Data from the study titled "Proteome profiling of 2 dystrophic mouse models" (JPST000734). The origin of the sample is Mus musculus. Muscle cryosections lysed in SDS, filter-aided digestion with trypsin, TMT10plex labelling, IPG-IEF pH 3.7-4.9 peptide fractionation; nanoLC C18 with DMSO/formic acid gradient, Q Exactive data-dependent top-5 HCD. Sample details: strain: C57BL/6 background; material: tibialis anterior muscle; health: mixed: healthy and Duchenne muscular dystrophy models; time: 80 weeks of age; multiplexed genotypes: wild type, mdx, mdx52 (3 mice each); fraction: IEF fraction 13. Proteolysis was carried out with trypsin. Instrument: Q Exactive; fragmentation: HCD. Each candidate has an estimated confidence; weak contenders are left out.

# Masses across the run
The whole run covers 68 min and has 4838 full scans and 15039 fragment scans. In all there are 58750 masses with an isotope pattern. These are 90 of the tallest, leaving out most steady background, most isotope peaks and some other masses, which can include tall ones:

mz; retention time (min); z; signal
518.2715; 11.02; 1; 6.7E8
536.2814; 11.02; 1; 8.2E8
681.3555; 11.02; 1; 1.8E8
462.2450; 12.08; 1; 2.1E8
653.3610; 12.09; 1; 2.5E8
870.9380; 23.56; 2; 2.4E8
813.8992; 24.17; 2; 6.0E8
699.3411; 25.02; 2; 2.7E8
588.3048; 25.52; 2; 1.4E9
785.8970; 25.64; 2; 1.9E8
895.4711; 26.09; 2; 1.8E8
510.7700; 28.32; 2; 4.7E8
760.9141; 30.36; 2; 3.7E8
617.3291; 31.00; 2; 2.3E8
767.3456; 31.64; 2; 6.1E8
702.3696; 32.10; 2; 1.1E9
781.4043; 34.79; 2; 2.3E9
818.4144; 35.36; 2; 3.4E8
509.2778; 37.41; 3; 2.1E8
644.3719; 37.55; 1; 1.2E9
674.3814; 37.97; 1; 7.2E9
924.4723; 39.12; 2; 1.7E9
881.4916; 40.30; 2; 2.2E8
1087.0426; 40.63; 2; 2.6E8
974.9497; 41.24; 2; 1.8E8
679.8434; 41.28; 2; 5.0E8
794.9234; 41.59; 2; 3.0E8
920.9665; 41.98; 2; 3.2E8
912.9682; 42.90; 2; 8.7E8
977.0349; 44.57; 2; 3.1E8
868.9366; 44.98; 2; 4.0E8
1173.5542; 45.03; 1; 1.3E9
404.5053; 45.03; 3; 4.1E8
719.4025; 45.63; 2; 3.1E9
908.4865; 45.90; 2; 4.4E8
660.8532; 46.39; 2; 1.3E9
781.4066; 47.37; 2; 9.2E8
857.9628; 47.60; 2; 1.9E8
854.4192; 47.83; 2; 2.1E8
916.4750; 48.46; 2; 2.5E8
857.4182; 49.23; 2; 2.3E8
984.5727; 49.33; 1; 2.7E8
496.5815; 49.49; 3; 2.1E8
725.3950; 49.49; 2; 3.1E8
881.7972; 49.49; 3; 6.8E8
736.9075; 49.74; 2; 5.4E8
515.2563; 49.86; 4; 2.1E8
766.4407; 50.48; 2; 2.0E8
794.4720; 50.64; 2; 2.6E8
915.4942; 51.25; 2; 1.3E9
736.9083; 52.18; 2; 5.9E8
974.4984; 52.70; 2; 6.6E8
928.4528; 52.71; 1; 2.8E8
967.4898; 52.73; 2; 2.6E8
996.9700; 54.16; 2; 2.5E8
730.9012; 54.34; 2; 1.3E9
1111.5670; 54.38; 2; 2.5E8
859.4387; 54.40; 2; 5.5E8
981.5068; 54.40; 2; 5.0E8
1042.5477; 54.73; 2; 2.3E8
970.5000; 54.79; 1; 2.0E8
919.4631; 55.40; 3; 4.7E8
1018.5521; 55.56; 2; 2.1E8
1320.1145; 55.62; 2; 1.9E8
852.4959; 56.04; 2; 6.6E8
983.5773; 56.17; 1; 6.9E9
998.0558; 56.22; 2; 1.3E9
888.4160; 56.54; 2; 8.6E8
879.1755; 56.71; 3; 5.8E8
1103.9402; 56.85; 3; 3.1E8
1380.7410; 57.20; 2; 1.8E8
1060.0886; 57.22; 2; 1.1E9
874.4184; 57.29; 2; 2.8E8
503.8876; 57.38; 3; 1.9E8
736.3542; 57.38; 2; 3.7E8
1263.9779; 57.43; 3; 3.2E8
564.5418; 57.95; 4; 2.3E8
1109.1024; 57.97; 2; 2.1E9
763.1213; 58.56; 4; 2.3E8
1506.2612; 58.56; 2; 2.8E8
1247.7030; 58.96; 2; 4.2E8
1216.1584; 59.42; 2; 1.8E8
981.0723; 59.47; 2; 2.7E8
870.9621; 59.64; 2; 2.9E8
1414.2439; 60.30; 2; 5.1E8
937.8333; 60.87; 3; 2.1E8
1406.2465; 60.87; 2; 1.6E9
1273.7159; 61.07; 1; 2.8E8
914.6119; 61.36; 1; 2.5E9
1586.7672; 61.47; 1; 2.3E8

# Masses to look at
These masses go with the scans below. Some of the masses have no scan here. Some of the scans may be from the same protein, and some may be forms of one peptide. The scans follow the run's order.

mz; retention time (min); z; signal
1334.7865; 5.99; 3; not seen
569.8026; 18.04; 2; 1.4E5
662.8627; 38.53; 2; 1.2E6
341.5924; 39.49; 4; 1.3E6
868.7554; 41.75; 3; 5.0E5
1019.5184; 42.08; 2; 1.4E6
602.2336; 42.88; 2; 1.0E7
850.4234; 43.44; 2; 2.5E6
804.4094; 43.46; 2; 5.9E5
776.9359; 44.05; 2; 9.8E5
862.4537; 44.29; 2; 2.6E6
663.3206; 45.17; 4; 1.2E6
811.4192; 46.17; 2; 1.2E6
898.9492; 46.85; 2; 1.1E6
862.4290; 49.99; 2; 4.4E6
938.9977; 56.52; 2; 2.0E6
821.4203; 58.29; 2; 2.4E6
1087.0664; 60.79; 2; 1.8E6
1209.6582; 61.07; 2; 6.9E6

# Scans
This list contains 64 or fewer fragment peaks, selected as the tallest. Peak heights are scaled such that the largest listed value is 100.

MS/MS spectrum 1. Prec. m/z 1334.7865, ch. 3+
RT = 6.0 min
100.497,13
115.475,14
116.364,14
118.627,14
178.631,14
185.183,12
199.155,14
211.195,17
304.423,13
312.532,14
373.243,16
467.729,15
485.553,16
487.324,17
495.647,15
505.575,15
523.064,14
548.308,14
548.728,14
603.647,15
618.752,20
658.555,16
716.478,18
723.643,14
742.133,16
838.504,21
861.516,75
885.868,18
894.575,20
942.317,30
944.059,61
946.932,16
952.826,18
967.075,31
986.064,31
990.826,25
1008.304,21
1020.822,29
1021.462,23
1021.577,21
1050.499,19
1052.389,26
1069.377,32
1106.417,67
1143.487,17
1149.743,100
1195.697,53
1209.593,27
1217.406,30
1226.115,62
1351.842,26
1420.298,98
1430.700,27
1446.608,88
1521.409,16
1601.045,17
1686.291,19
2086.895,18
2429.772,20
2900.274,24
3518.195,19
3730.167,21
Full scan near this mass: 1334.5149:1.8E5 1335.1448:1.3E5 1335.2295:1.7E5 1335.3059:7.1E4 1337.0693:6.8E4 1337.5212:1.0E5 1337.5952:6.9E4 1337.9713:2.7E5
What each peak is: -
Putative IDs: unidentified

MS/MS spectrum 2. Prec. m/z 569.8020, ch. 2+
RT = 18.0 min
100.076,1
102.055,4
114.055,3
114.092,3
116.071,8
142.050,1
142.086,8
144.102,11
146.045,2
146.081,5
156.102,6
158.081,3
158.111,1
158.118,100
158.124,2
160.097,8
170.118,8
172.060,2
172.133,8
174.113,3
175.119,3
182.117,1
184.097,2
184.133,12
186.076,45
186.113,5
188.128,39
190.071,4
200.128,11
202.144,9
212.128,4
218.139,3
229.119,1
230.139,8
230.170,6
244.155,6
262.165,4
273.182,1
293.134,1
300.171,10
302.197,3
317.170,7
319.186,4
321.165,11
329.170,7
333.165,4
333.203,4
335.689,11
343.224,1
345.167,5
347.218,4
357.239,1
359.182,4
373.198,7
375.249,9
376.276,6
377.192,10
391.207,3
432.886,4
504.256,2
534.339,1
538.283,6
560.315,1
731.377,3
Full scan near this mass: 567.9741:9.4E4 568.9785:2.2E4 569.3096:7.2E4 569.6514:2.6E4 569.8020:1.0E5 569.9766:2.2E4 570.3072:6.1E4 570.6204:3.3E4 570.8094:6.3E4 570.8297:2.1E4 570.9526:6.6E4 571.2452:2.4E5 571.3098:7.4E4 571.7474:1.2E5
What each peak is: -
Putative IDs: not identified

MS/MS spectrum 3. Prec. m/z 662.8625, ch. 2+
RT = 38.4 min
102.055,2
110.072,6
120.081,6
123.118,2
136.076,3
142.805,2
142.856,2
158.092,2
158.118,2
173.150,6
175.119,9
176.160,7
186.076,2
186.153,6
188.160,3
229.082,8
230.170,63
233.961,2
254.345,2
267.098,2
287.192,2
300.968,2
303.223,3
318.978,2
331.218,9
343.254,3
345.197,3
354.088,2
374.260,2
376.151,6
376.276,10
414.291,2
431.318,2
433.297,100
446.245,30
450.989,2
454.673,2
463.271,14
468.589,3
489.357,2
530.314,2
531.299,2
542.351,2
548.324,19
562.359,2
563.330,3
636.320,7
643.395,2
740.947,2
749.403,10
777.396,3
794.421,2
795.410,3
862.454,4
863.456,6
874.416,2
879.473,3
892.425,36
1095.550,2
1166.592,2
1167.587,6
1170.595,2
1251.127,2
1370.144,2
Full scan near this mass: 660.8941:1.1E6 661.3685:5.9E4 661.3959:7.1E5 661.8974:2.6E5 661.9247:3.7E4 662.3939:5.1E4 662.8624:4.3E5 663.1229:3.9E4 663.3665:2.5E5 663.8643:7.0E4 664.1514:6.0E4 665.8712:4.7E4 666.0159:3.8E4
What each peak is: 376.276 is y(1)+, 433.297 is y(2)+, 548.324 is y(3)+, 879.473 is y(5)+, 331.218 is b(1)+, 446.245 is b(2)+, 777.396 is b(4)+, 892.425 is b(5)+, 530.314 is y(3)-H2O+, 531.299 is y(3)-NH3+, 643.395 is y(4)-H2O+, 862.454 is y(5)-NH3+, 874.416 is b(5)-H2O+, 303.223 is a(1)+, 636.320 is a(3)+, 749.403 is a(4)+, 230.170 is cleaved tag
Putative IDs:
1. [TMT6plex]-TDW[Dioxidation]LDGK[TMT6plex] [0.90]
From: Peptidyl-prolyl cis-trans isomerase E (Ppie, Q9QZH3) (or a close relative)

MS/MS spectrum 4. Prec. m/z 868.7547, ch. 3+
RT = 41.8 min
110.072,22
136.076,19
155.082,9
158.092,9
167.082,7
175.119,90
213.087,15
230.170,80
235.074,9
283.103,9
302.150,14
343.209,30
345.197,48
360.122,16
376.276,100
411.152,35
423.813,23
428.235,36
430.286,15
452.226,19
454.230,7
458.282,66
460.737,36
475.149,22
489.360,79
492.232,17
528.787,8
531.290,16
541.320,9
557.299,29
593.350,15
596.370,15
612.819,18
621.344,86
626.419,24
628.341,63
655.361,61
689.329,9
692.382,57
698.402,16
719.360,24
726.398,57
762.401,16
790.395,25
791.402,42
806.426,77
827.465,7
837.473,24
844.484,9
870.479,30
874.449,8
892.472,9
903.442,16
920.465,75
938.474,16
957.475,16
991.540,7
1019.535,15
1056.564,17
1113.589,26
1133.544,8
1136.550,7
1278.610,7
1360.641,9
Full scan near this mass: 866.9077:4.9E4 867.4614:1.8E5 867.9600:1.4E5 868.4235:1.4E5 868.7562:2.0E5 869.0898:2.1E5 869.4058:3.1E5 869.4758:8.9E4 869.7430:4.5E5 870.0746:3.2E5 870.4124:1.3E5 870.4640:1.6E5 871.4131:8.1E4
What each peak is: 345.197 is b(1)+, 458.282 is b(2)+, 621.344 is b(3)+, 692.382 is b(4)+, 806.426 is b(5)+, 920.465 is b(6)+, 1019.535 is b(7)+, 903.442 is b(6)-NH3+, 430.286 is a(2)+, 593.350 is a(3)+, 892.472 is a(6)+, 991.540 is a(7)+, 136.076 is imm. Y, 230.170 is cleaved tag
Putative IDs:
1. [TMT6plex]-DLYANNVLSGGTTMYP[Oxidation]GIADRM [0.40]
2. [TMT6plex]-DLYANNVLSGGTTM[Oxidation]YPGIADRM [0.35]
Positional isomers that this scan does not fully resolve.
From: Actin, aortic smooth muscle (Acta2, P62737) (or a close relative), if the peptide is right

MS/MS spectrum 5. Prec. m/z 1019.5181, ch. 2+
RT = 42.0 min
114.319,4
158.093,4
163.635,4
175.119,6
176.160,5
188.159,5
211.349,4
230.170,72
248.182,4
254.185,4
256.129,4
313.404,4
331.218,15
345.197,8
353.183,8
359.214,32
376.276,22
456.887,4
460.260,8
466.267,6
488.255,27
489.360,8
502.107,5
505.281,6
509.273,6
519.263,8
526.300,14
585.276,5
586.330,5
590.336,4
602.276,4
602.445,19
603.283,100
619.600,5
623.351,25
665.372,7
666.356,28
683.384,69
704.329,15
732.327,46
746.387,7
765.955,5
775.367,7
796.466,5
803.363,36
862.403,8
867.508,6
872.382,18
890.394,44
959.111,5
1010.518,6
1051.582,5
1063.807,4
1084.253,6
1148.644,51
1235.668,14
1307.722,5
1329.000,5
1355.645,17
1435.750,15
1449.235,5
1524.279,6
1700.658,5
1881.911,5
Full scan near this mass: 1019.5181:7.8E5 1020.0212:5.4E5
What each peak is: 175.119 is y(1)+, 586.330 is y(6)+, 683.384 is y(7)+, 796.466 is y(8)+, 867.508 is y(9)+, 1051.582 is y(11)+, 526.300 is y(11)++, 1148.644 is y(12)+, 1235.668 is y(13)+, 1435.750 is y(15)+, 359.214 is b(1)+, 488.255 is b(2)+, 603.283 is b(3)+, 732.327 is b(4)+, 803.363 is b(5)+, 890.394 is b(6)+, 1355.645 is b(11)+, 158.093 is y(1)-NH3+, 665.372 is y(7)-H2O+, 666.356 is y(7)-NH3+, 585.276 is b(3)-H2O+, 872.382 is b(6)-H2O+, 331.218 is a(1)+, 460.260 is a(2)+, 704.329 is a(4)+, 775.367 is a(5)+, 862.403 is a(6)+, 1010.518 is precursor-H2O++, 256.129 is internal-ASP, 353.183 is internal-ASPP, 466.267 is internal-PPSAL, 509.273 is internal-PPGLGS, 230.170 is cleaved tag
Putative IDs:
1. [TMT6plex]-EEDEASPPSALPPGLGSR [0.99]
From: MyBP-C slow (Mybpc1, G0YZM8)

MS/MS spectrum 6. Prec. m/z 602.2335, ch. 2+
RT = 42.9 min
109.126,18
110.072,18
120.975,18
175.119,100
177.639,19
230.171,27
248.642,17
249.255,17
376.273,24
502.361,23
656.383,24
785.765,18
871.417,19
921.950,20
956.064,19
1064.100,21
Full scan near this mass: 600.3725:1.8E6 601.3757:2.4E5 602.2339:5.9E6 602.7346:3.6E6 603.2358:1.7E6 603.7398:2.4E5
What each peak is: -
Putative IDs: unassigned

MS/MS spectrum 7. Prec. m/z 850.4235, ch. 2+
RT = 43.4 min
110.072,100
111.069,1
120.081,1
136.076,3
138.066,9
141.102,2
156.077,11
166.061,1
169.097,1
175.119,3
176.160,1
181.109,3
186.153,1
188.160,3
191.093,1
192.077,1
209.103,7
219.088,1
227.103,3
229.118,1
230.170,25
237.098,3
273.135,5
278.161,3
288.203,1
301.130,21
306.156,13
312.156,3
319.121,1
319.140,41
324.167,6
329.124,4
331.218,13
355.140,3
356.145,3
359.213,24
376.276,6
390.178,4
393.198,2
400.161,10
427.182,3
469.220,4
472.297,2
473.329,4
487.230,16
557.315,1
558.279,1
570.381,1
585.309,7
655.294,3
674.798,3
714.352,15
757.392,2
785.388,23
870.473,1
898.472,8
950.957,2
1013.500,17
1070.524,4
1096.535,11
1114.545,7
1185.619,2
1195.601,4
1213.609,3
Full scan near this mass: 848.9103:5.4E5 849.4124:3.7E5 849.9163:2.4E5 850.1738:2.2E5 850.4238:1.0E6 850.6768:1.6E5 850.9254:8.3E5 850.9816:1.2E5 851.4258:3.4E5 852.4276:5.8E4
What each peak is: 319.140 is y(2)+, 390.178 is y(3)+, 487.230 is y(4)+, 359.213 is b(1)+, 585.309 is b(3)+, 714.352 is b(4)+, 785.388 is b(5)+, 898.472 is b(6)+, 1013.500 is b(7)+, 1114.545 is b(8)+, 1213.609 is b(9)+, 301.130 is y(2)-H2O+, 469.220 is y(4)-H2O+, 1096.535 is b(8)-H2O+, 1195.601 is b(9)-H2O+, 331.218 is a(1)+, 557.315 is a(3)+, 757.392 is a(5)+, 870.473 is a(6)+, 1185.619 is a(9)+, 141.102 is internal-PA-CO, 169.097 is internal-PA, 181.109 is internal-AH-CO, 209.103 is internal-AH, 227.103 is internal-PE, 229.118 is internal-LD, 306.156 is internal-PAH, 356.145 is internal-PEE, 427.182 is internal-PEEA, 655.294 is internal-PEEALD, 110.072 is imm. H, 136.076 is imm. Y, 230.170 is cleaved tag
Putative IDs:
1. [TMT6plex]-EPEEALDTVPAHY [0.99]
From: 6-phosphofructo-2-kinase/fructose-2,6-bisphosphatase 1 (Pfkfb1, P70266)

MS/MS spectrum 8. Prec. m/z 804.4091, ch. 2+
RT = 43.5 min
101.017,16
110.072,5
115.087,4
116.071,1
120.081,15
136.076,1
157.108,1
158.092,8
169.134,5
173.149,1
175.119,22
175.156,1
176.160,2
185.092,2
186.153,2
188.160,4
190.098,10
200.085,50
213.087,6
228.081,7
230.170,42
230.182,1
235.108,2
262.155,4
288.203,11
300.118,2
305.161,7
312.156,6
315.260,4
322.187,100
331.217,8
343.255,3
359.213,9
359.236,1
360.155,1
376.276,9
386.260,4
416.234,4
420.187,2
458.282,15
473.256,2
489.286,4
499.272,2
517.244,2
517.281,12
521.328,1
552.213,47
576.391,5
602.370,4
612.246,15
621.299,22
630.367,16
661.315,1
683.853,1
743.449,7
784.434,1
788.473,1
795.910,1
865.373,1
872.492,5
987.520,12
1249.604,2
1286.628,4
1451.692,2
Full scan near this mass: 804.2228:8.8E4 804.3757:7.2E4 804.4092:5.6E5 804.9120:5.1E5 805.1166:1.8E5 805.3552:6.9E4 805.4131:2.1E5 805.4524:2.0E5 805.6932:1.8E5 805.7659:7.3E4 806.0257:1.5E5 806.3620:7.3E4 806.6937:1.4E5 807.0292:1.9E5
What each peak is: 175.119 is y(1)+, 322.187 is y(2)+, 621.299 is y(5)+, 865.373 is y(7)+, 1249.604 is y(11)+, 359.213 is b(1)+, 416.234 is b(2)+, 517.281 is b(3)+, 630.367 is b(4)+, 743.449 is b(5)+, 872.492 is b(6)+, 987.520 is b(7)+, 1286.628 is b(10)+, 157.108 is y(1)-H2O+, 158.092 is y(1)-NH3+, 305.161 is y(2)-NH3+, 420.187 is y(3)-NH3+, 517.244 is y(4)-NH3+, 360.155 is y(6)-NH3++, 499.272 is b(3)-H2O+, 331.217 is a(1)+, 489.286 is a(3)+, 602.370 is a(4)+, 185.092 is internal-SP, 213.087 is internal-PD, 300.118 is internal-DSP, 120.081 is imm. F, 230.170 is cleaved tag
Putative IDs:
1. [TMT6plex]-EGTLIEDSPDFR [0.99]
From: Myopalladin (Mypn, Q5DTJ9)

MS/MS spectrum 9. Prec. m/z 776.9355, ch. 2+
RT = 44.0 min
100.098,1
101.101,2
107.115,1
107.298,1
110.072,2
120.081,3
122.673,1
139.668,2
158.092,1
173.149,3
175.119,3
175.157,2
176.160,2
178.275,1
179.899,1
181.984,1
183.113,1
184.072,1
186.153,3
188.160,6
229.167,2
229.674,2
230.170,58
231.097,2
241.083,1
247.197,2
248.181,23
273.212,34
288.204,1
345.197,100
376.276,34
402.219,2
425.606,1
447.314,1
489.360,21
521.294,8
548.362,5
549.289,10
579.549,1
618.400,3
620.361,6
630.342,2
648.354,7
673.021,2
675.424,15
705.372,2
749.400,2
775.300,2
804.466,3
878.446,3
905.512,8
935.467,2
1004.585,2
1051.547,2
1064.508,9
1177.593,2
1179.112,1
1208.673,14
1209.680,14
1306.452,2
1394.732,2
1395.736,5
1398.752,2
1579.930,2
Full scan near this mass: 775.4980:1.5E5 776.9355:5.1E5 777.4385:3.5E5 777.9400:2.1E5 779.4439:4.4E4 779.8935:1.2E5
What each peak is: 376.276 is y(1)+, 489.360 is y(2)+, 618.400 is y(3)+, 675.424 is y(4)+, 804.466 is y(5)+, 905.512 is y(6)+, 1004.585 is y(7)+, 1208.673 is y(9)+, 345.197 is b(1)+, 402.219 is b(2)+, 549.289 is b(3)+, 648.354 is b(4)+, 749.400 is b(5)+, 878.446 is b(6)+, 935.467 is b(7)+, 1064.508 is b(8)+, 1177.593 is b(9)+, 630.342 is b(4)-H2O+, 521.294 is a(3)+, 620.361 is a(4)+, 231.097 is internal-TE, 120.081 is imm. F, 230.170 is cleaved tag, 1209.680 is y(9)+ iso1
Putative IDs:
1. [TMT6plex]-DGFVTEGELK[TMT6plex] [0.99]
From: Calumenin (Calu, Q6XLQ8)

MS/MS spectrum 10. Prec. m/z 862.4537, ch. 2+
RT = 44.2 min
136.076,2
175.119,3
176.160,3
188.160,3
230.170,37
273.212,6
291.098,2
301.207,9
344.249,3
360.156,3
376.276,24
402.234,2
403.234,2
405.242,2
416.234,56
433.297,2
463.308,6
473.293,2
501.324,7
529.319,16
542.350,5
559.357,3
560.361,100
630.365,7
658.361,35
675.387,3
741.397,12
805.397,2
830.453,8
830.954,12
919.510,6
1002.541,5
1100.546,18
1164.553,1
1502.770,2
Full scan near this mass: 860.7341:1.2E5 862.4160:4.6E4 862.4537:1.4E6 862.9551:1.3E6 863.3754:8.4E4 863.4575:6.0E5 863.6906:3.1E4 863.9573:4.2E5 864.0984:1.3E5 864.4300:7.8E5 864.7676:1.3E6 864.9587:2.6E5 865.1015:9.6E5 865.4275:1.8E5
What each peak is: 376.276 is y(1)+, 463.308 is y(2)+, 560.361 is y(3)+, 675.387 is y(4)+, 919.510 is y(6)+, 301.207 is b(1)+, 416.234 is b(2)+, 529.319 is b(3)+, 658.361 is b(4)+, 805.397 is b(5)+, 1164.553 is b(8)+, 542.350 is y(3)-H2O+, 1002.541 is y(7)-CH4SO+, 741.397 is b(5)-CH4SO+, 1100.546 is b(8)-CH4SO+, 273.212 is a(1)+, 501.324 is a(3)+, 630.365 is a(4)+, 830.453 is precursor-CH4SO++, 360.156 is internal-PFD, 230.170 is cleaved tag, 830.954 is precursor-CH4SO++ iso1
Putative IDs:
1. [TMT6plex]-ADIEM[Oxidation]PFDPSK[TMT6plex] [0.99]
From: Filamin-B (Flnb, Q80X90)

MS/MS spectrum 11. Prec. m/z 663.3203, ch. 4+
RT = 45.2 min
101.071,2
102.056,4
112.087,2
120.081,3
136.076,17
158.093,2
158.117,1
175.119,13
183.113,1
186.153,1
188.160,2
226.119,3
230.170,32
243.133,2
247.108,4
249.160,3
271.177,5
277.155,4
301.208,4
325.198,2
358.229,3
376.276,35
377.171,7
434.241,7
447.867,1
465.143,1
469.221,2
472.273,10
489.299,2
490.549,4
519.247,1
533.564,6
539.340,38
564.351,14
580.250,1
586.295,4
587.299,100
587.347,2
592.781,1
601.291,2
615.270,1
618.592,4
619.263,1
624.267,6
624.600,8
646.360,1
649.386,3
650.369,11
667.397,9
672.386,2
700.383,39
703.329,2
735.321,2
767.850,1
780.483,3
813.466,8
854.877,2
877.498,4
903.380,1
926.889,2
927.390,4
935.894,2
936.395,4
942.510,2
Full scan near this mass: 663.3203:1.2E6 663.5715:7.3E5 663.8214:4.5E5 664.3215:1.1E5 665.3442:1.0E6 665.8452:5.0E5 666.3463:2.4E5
What each peak is: 376.276 is y(1)+, 539.340 is y(2)+, 667.397 is y(3)+, 780.483 is y(4)+, 703.329 is y(10)++, 767.850 is y(11)++, 854.877 is y(13)++, 301.208 is b(1)+, 358.229 is b(2)+, 472.273 is b(3)+, 587.299 is b(4)+, 700.383 is b(5)+, 813.466 is b(6)+, 942.510 is b(7)+, 649.386 is y(3)-H2O+, 650.369 is y(3)-NH3+, 877.498 is y(5)-NH3+, 672.386 is a(5)+, 243.133 is internal-IE, 101.071 is imm. Q, 102.056 is imm. E, 136.076 is imm. Y, 230.170 is cleaved tag
Putative IDs:
1. [TMT6plex]-AGNDLIESSEGEEASNLQYK[TMT6plex] with a calcium ion in place of two protons (+37.947 Da) (unlocalised) [0.90]
From: Dystonin (Dst, Q91ZU6)

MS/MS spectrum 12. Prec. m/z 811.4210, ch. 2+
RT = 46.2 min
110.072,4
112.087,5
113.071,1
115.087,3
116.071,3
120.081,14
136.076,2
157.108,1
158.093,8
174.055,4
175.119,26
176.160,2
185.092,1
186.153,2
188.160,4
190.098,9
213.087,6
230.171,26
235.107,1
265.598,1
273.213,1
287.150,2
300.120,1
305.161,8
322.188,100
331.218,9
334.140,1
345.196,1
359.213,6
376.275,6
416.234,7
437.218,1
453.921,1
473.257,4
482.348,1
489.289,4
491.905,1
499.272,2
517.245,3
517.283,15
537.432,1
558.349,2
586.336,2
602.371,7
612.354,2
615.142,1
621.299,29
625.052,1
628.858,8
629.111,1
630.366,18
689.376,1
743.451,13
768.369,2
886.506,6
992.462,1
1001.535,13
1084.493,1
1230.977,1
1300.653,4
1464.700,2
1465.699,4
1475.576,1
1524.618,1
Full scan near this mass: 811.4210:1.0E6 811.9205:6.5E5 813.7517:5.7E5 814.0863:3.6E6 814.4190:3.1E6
Compared with scan 8, the neutral mass is about 14.02 Da heavier. Shared peaks include scan 8's b(1)+, b(2)+, b(3)+, b(4)+, b(5)+, y(1)+, y(2)+ and y(5)+. Moved by the same mass: scan 8's b(6)+ to 886.506, b(7)+ to 1001.535, b(10)+ to 1300.653.
What each peak is: 175.119 is y(1)+, 322.188 is y(2)+, 437.218 is y(3)+, 621.299 is y(5)+, 992.462 is y(8)+, 359.213 is b(1)+, 416.234 is b(2)+, 517.283 is b(3)+, 630.366 is b(4)+, 743.451 is b(5)+, 886.506 is b(6)+, 1001.535 is b(7)+, 1300.653 is b(10)+, 157.108 is y(1)-H2O+, 158.093 is y(1)-NH3+, 305.161 is y(2)-NH3+, 517.245 is y(4)-NH3+, 499.272 is b(3)-H2O+, 612.354 is b(4)-H2O+, 331.218 is a(1)+, 489.289 is a(3)+, 602.371 is a(4)+, 185.092 is internal-SP, 213.087 is internal-PD, 300.120 is internal-DSP, 112.087 is imm. R-NH3, 120.081 is imm. F, 230.171 is cleaved tag
Putative IDs:
1. [TMT6plex]-EGTLIE[Methyl]DSPDFR [0.90]
From: Myopalladin (Mypn, Q5DTJ9)

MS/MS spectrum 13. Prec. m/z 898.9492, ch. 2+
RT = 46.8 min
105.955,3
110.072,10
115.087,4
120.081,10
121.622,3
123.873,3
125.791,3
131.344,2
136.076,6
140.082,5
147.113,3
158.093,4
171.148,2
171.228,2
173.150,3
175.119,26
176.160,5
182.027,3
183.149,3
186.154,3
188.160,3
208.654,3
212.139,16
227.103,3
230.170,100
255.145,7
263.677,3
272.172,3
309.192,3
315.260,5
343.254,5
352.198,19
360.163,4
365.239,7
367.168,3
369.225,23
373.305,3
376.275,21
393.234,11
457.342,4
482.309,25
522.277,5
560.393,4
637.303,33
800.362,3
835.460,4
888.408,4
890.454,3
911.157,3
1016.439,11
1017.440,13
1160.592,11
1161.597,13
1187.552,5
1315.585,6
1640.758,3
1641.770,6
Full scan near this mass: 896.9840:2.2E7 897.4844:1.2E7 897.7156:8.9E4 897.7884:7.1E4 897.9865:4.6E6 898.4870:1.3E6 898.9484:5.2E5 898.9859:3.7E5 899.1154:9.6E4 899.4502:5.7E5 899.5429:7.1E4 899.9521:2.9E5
What each peak is: 175.119 is y(1)+, 272.172 is y(2)+, 369.225 is y(3)+, 482.309 is y(4)+, 1160.592 is y(10)+, 393.234 is b(1)+, 522.277 is b(2)+, 637.303 is b(3)+, 800.362 is b(4)+, 1016.439 is b(6)+, 1315.585 is b(9)+, 158.093 is y(1)-NH3+, 255.145 is y(2)-NH3+, 352.198 is y(3)-NH3+, 365.239 is a(1)+, 136.076 is imm. Y, 230.170 is cleaved tag, 1017.440 is b(6)+ iso1, 1161.597 is y(10)+ iso1
Putative IDs:
1. [TMT6plex]-YEDYSELGELPPR [0.99]
From: TBC1 domain family member 1 (Tbc1d1, Q60949)

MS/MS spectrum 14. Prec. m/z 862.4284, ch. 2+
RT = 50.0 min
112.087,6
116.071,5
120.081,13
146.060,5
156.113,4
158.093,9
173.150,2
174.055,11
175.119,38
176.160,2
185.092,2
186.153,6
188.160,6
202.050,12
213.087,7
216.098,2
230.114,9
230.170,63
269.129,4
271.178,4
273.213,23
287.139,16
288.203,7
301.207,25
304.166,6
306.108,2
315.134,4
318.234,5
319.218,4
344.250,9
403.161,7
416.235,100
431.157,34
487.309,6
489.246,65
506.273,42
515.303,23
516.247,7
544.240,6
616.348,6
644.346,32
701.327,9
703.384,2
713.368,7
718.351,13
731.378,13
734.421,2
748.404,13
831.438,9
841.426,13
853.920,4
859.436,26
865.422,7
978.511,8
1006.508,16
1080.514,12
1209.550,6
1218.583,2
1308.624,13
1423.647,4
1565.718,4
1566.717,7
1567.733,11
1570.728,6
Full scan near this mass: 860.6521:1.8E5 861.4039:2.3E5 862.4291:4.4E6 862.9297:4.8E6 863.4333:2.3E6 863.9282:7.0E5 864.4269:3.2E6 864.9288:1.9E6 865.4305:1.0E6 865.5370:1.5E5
What each peak is: 175.119 is y(1)+, 288.203 is y(2)+, 506.273 is y(3)+, 718.351 is y(5)+, 865.422 is y(6)+, 1080.514 is y(8)+, 1209.550 is y(9)+, 1308.624 is y(10)+, 1423.647 is y(11)+, 301.207 is b(1)+, 416.235 is b(2)+, 515.303 is b(3)+, 644.346 is b(4)+, 731.378 is b(5)+, 859.436 is b(6)+, 1006.508 is b(7)+, 1218.583 is b(9)+, 158.093 is y(1)-NH3+, 271.178 is y(2)-NH3+, 489.246 is y(3)-NH3+, 701.327 is y(5)-NH3+, 713.368 is b(5)-H2O+, 841.426 is b(6)-H2O+, 273.213 is a(1)+, 487.309 is a(3)+, 616.348 is a(4)+, 703.384 is a(5)+, 831.438 is a(6)+, 978.511 is a(7)+, 853.920 is precursor-NH3++, 185.092 is internal-PD-CO, 213.087 is internal-PD, 216.098 is internal-SQ, 431.157 is internal-PDW[Dioxidation], 544.240 is internal-PDW[Dioxidation]I, 112.087 is imm. R-NH3, 120.081 is imm. F, 230.170 is cleaved tag
Putative IDs:
1. [TMT6plex]-ADVESQFPDW[Dioxidation]IR [0.90]
From: SUN domain-containing protein 2 (Sun2, Q8BJS4)

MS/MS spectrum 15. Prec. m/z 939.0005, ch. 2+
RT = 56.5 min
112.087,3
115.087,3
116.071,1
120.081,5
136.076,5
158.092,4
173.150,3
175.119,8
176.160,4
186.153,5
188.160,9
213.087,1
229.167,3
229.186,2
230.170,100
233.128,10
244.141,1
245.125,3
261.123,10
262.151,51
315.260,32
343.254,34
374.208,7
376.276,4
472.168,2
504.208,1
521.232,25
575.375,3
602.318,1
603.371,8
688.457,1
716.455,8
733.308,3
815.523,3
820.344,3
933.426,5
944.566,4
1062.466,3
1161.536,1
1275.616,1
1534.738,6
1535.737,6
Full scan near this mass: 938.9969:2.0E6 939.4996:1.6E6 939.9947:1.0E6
What each peak is: 175.119 is y(1)+, 262.151 is y(2)+, 521.232 is y(5)+, 733.308 is y(7)+, 820.344 is y(8)+, 933.426 is y(9)+, 1062.466 is y(10)+, 1161.536 is y(11)+, 1534.738 is y(14)+, 343.254 is b(1)+, 603.371 is b(3)+, 716.455 is b(4)+, 815.523 is b(5)+, 944.566 is b(6)+, 158.092 is y(1)-NH3+, 244.141 is y(2)-H2O+, 245.125 is y(2)-NH3+, 504.208 is y(5)-NH3+, 315.260 is a(1)+, 575.375 is a(3)+, 688.457 is a(4)+, 213.087 is internal-PD, 233.128 is internal-PY-CO, 261.123 is internal-PY, 374.208 is internal-PYL, 472.168 is internal-PDGSD, 602.318 is internal-PYLVE, 112.087 is imm. R-NH3, 136.076 is imm. Y, 230.170 is cleaved tag, 1535.737 is y(14)+ iso1
Putative IDs:
1. [TMT6plex]-LPYLVELSPDGSDSR [0.99]
From: Isoform 1 of Afadin (Afdn, Q9QZQ1-2) (or a close relative)

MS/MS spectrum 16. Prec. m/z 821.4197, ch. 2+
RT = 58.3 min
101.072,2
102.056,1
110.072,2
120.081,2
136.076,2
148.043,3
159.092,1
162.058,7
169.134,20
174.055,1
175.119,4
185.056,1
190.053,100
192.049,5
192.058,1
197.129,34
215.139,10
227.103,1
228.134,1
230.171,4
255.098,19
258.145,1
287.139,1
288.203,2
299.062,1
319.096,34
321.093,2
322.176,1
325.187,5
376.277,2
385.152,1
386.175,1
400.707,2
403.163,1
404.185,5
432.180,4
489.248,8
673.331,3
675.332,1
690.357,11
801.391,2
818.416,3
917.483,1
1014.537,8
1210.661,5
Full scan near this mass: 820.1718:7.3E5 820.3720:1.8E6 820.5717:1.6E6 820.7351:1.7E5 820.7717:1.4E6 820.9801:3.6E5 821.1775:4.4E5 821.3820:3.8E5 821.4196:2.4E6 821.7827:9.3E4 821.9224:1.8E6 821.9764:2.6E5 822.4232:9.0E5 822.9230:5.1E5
What each peak is: 376.277 is y(1)+, 1210.661 is y(8)+, 190.053 is b(1)+, 319.096 is b(2)+, 432.180 is b(3)+, 255.098 is b(2)-CH4SO+, 162.058 is a(1)+, 404.185 is a(3)+, 102.056 is imm. E, 136.076 is imm. Y, 230.171 is cleaved tag
Putative IDs:
1. [Acetyl]-M[Oxidation]ELSADYLREK[TMT6plex] [0.45]
2. [TMT6plex]-FC[Carbamidomethyl]STVANDVMLR [0.20]
Another sequence also explains some of the peaks.
From: BolA-like protein 2 (Bola2, Q8BGS2), if the peptide is right

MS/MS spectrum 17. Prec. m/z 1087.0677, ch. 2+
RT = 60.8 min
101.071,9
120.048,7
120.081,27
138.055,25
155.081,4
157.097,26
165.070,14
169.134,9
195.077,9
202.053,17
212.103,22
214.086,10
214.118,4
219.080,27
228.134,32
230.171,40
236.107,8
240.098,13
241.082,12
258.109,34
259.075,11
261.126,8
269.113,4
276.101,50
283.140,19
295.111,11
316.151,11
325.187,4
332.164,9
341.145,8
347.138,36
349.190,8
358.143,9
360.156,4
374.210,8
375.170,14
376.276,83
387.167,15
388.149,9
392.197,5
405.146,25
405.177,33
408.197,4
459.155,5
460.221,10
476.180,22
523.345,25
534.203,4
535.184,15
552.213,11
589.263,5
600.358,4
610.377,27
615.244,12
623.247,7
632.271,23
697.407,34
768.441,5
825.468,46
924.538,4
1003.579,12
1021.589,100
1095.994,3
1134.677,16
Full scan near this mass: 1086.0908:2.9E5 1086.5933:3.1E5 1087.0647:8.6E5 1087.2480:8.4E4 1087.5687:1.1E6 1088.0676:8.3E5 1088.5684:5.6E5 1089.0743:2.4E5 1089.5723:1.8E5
What each peak is: -
Putative IDs: no peptide assigned

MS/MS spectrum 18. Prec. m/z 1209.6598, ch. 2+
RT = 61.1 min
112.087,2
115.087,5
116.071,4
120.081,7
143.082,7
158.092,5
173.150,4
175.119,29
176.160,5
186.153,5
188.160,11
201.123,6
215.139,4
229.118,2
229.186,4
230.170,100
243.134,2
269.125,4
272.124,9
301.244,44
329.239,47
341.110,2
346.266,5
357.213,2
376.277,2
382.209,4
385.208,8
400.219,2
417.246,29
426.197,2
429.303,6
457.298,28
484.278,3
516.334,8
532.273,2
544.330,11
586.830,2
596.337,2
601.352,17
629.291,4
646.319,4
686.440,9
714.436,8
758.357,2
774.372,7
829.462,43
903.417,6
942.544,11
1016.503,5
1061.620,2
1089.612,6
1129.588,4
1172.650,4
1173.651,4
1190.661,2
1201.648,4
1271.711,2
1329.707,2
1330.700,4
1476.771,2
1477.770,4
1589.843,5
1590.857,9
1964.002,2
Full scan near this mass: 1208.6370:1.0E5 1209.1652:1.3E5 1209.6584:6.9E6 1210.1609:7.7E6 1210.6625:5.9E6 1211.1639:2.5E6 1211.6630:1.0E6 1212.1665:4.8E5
What each peak is: 175.119 is y(1)+, 417.246 is y(3)+, 532.273 is y(4)+, 646.319 is y(5)+, 774.372 is y(6)+, 903.417 is y(7)+, 1016.503 is y(8)+, 1129.588 is y(9)+, 1329.707 is y(11)+, 1476.771 is y(12)+, 1589.843 is y(13)+, 329.239 is b(1)+, 457.298 is b(2)+, 544.330 is b(3)+, 601.352 is b(4)+, 714.436 is b(5)+, 829.462 is b(6)+, 942.544 is b(7)+, 1089.612 is b(8)+, 1190.661 is b(9)+, 158.092 is y(1)-NH3+, 400.219 is y(3)-NH3+, 629.291 is y(5)-NH3+, 1172.650 is b(9)-H2O+, 1271.711 is b(10)-H2O+, 301.244 is a(1)+, 429.303 is a(2)+, 516.334 is a(3)+, 686.440 is a(5)+, 1061.620 is a(8)+, 201.123 is internal-TV, 215.139 is internal-LE-CO, 229.118 is internal-LD, 243.134 is internal-LE, 484.278 is internal-LLEQ, 112.087 is imm. R-NH3, 120.081 is imm. F, 230.170 is cleaved tag, 1173.651 is b(9)-H2O+ iso1, 1590.857 is y(13)+ iso1
Putative IDs:
1. [TMT6plex]-VQSGLDLFTVLLEQNDLER [0.99]
From: FAS-associated death domain protein (Fadd, Q61160)

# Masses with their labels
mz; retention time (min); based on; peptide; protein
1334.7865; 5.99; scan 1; unknown; -
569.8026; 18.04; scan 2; unknown; -
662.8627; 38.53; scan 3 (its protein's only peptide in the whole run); [TMT6plex]-TDW[Dioxidation]LDGK[TMT6plex]; Ppie (or a close relative) (rests on one peptide)
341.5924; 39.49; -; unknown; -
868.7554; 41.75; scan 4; [TMT6plex]-DLYANNVLSGGTTMYP[Oxidation]GIADRM (only a guess); Acta2 (or a close relative), if the peptide is right
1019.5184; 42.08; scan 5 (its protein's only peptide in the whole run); [TMT6plex]-EEDEASPPSALPPGLGSR; Mybpc1 (rests on one peptide)
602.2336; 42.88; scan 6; unknown; -
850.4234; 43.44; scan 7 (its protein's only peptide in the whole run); [TMT6plex]-EPEEALDTVPAHY; Pfkfb1 (rests on one peptide)
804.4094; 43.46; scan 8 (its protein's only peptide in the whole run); [TMT6plex]-EGTLIEDSPDFR; Mypn (rests on one peptide)
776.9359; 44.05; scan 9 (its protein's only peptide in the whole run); [TMT6plex]-DGFVTEGELK[TMT6plex]; Calu (rests on one peptide)
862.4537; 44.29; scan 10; [TMT6plex]-ADIEM[Oxidation]PFDPSK[TMT6plex]; Flnb
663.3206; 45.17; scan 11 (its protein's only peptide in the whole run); [TMT6plex]-AGNDLIESSEGEEASNLQYK[TMT6plex] plus a calcium ion in place of two protons (+37.947 Da), site not determined; Dst (rests on one peptide)
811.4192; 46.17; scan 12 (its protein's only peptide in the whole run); [TMT6plex]-EGTLIE[Methyl]DSPDFR; Mypn (rests on one peptide)
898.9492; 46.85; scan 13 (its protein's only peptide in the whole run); [TMT6plex]-YEDYSELGELPPR; Tbc1d1 (rests on one peptide)
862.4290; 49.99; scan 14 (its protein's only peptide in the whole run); [TMT6plex]-ADVESQFPDW[Dioxidation]IR; Sun2 (rests on one peptide)
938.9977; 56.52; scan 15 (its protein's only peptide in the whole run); [TMT6plex]-LPYLVELSPDGSDSR; Afdn (or a close relative) (rests on one peptide)
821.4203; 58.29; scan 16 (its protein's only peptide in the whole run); [Acetyl]-M[Oxidation]ELSADYLREK[TMT6plex] (only a guess); Bola2, if the peptide is right (rests on one peptide)
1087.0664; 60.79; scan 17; unknown; -
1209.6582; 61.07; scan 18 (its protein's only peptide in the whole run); [TMT6plex]-VQSGLDLFTVLLEQNDLER; Fadd (rests on one peptide)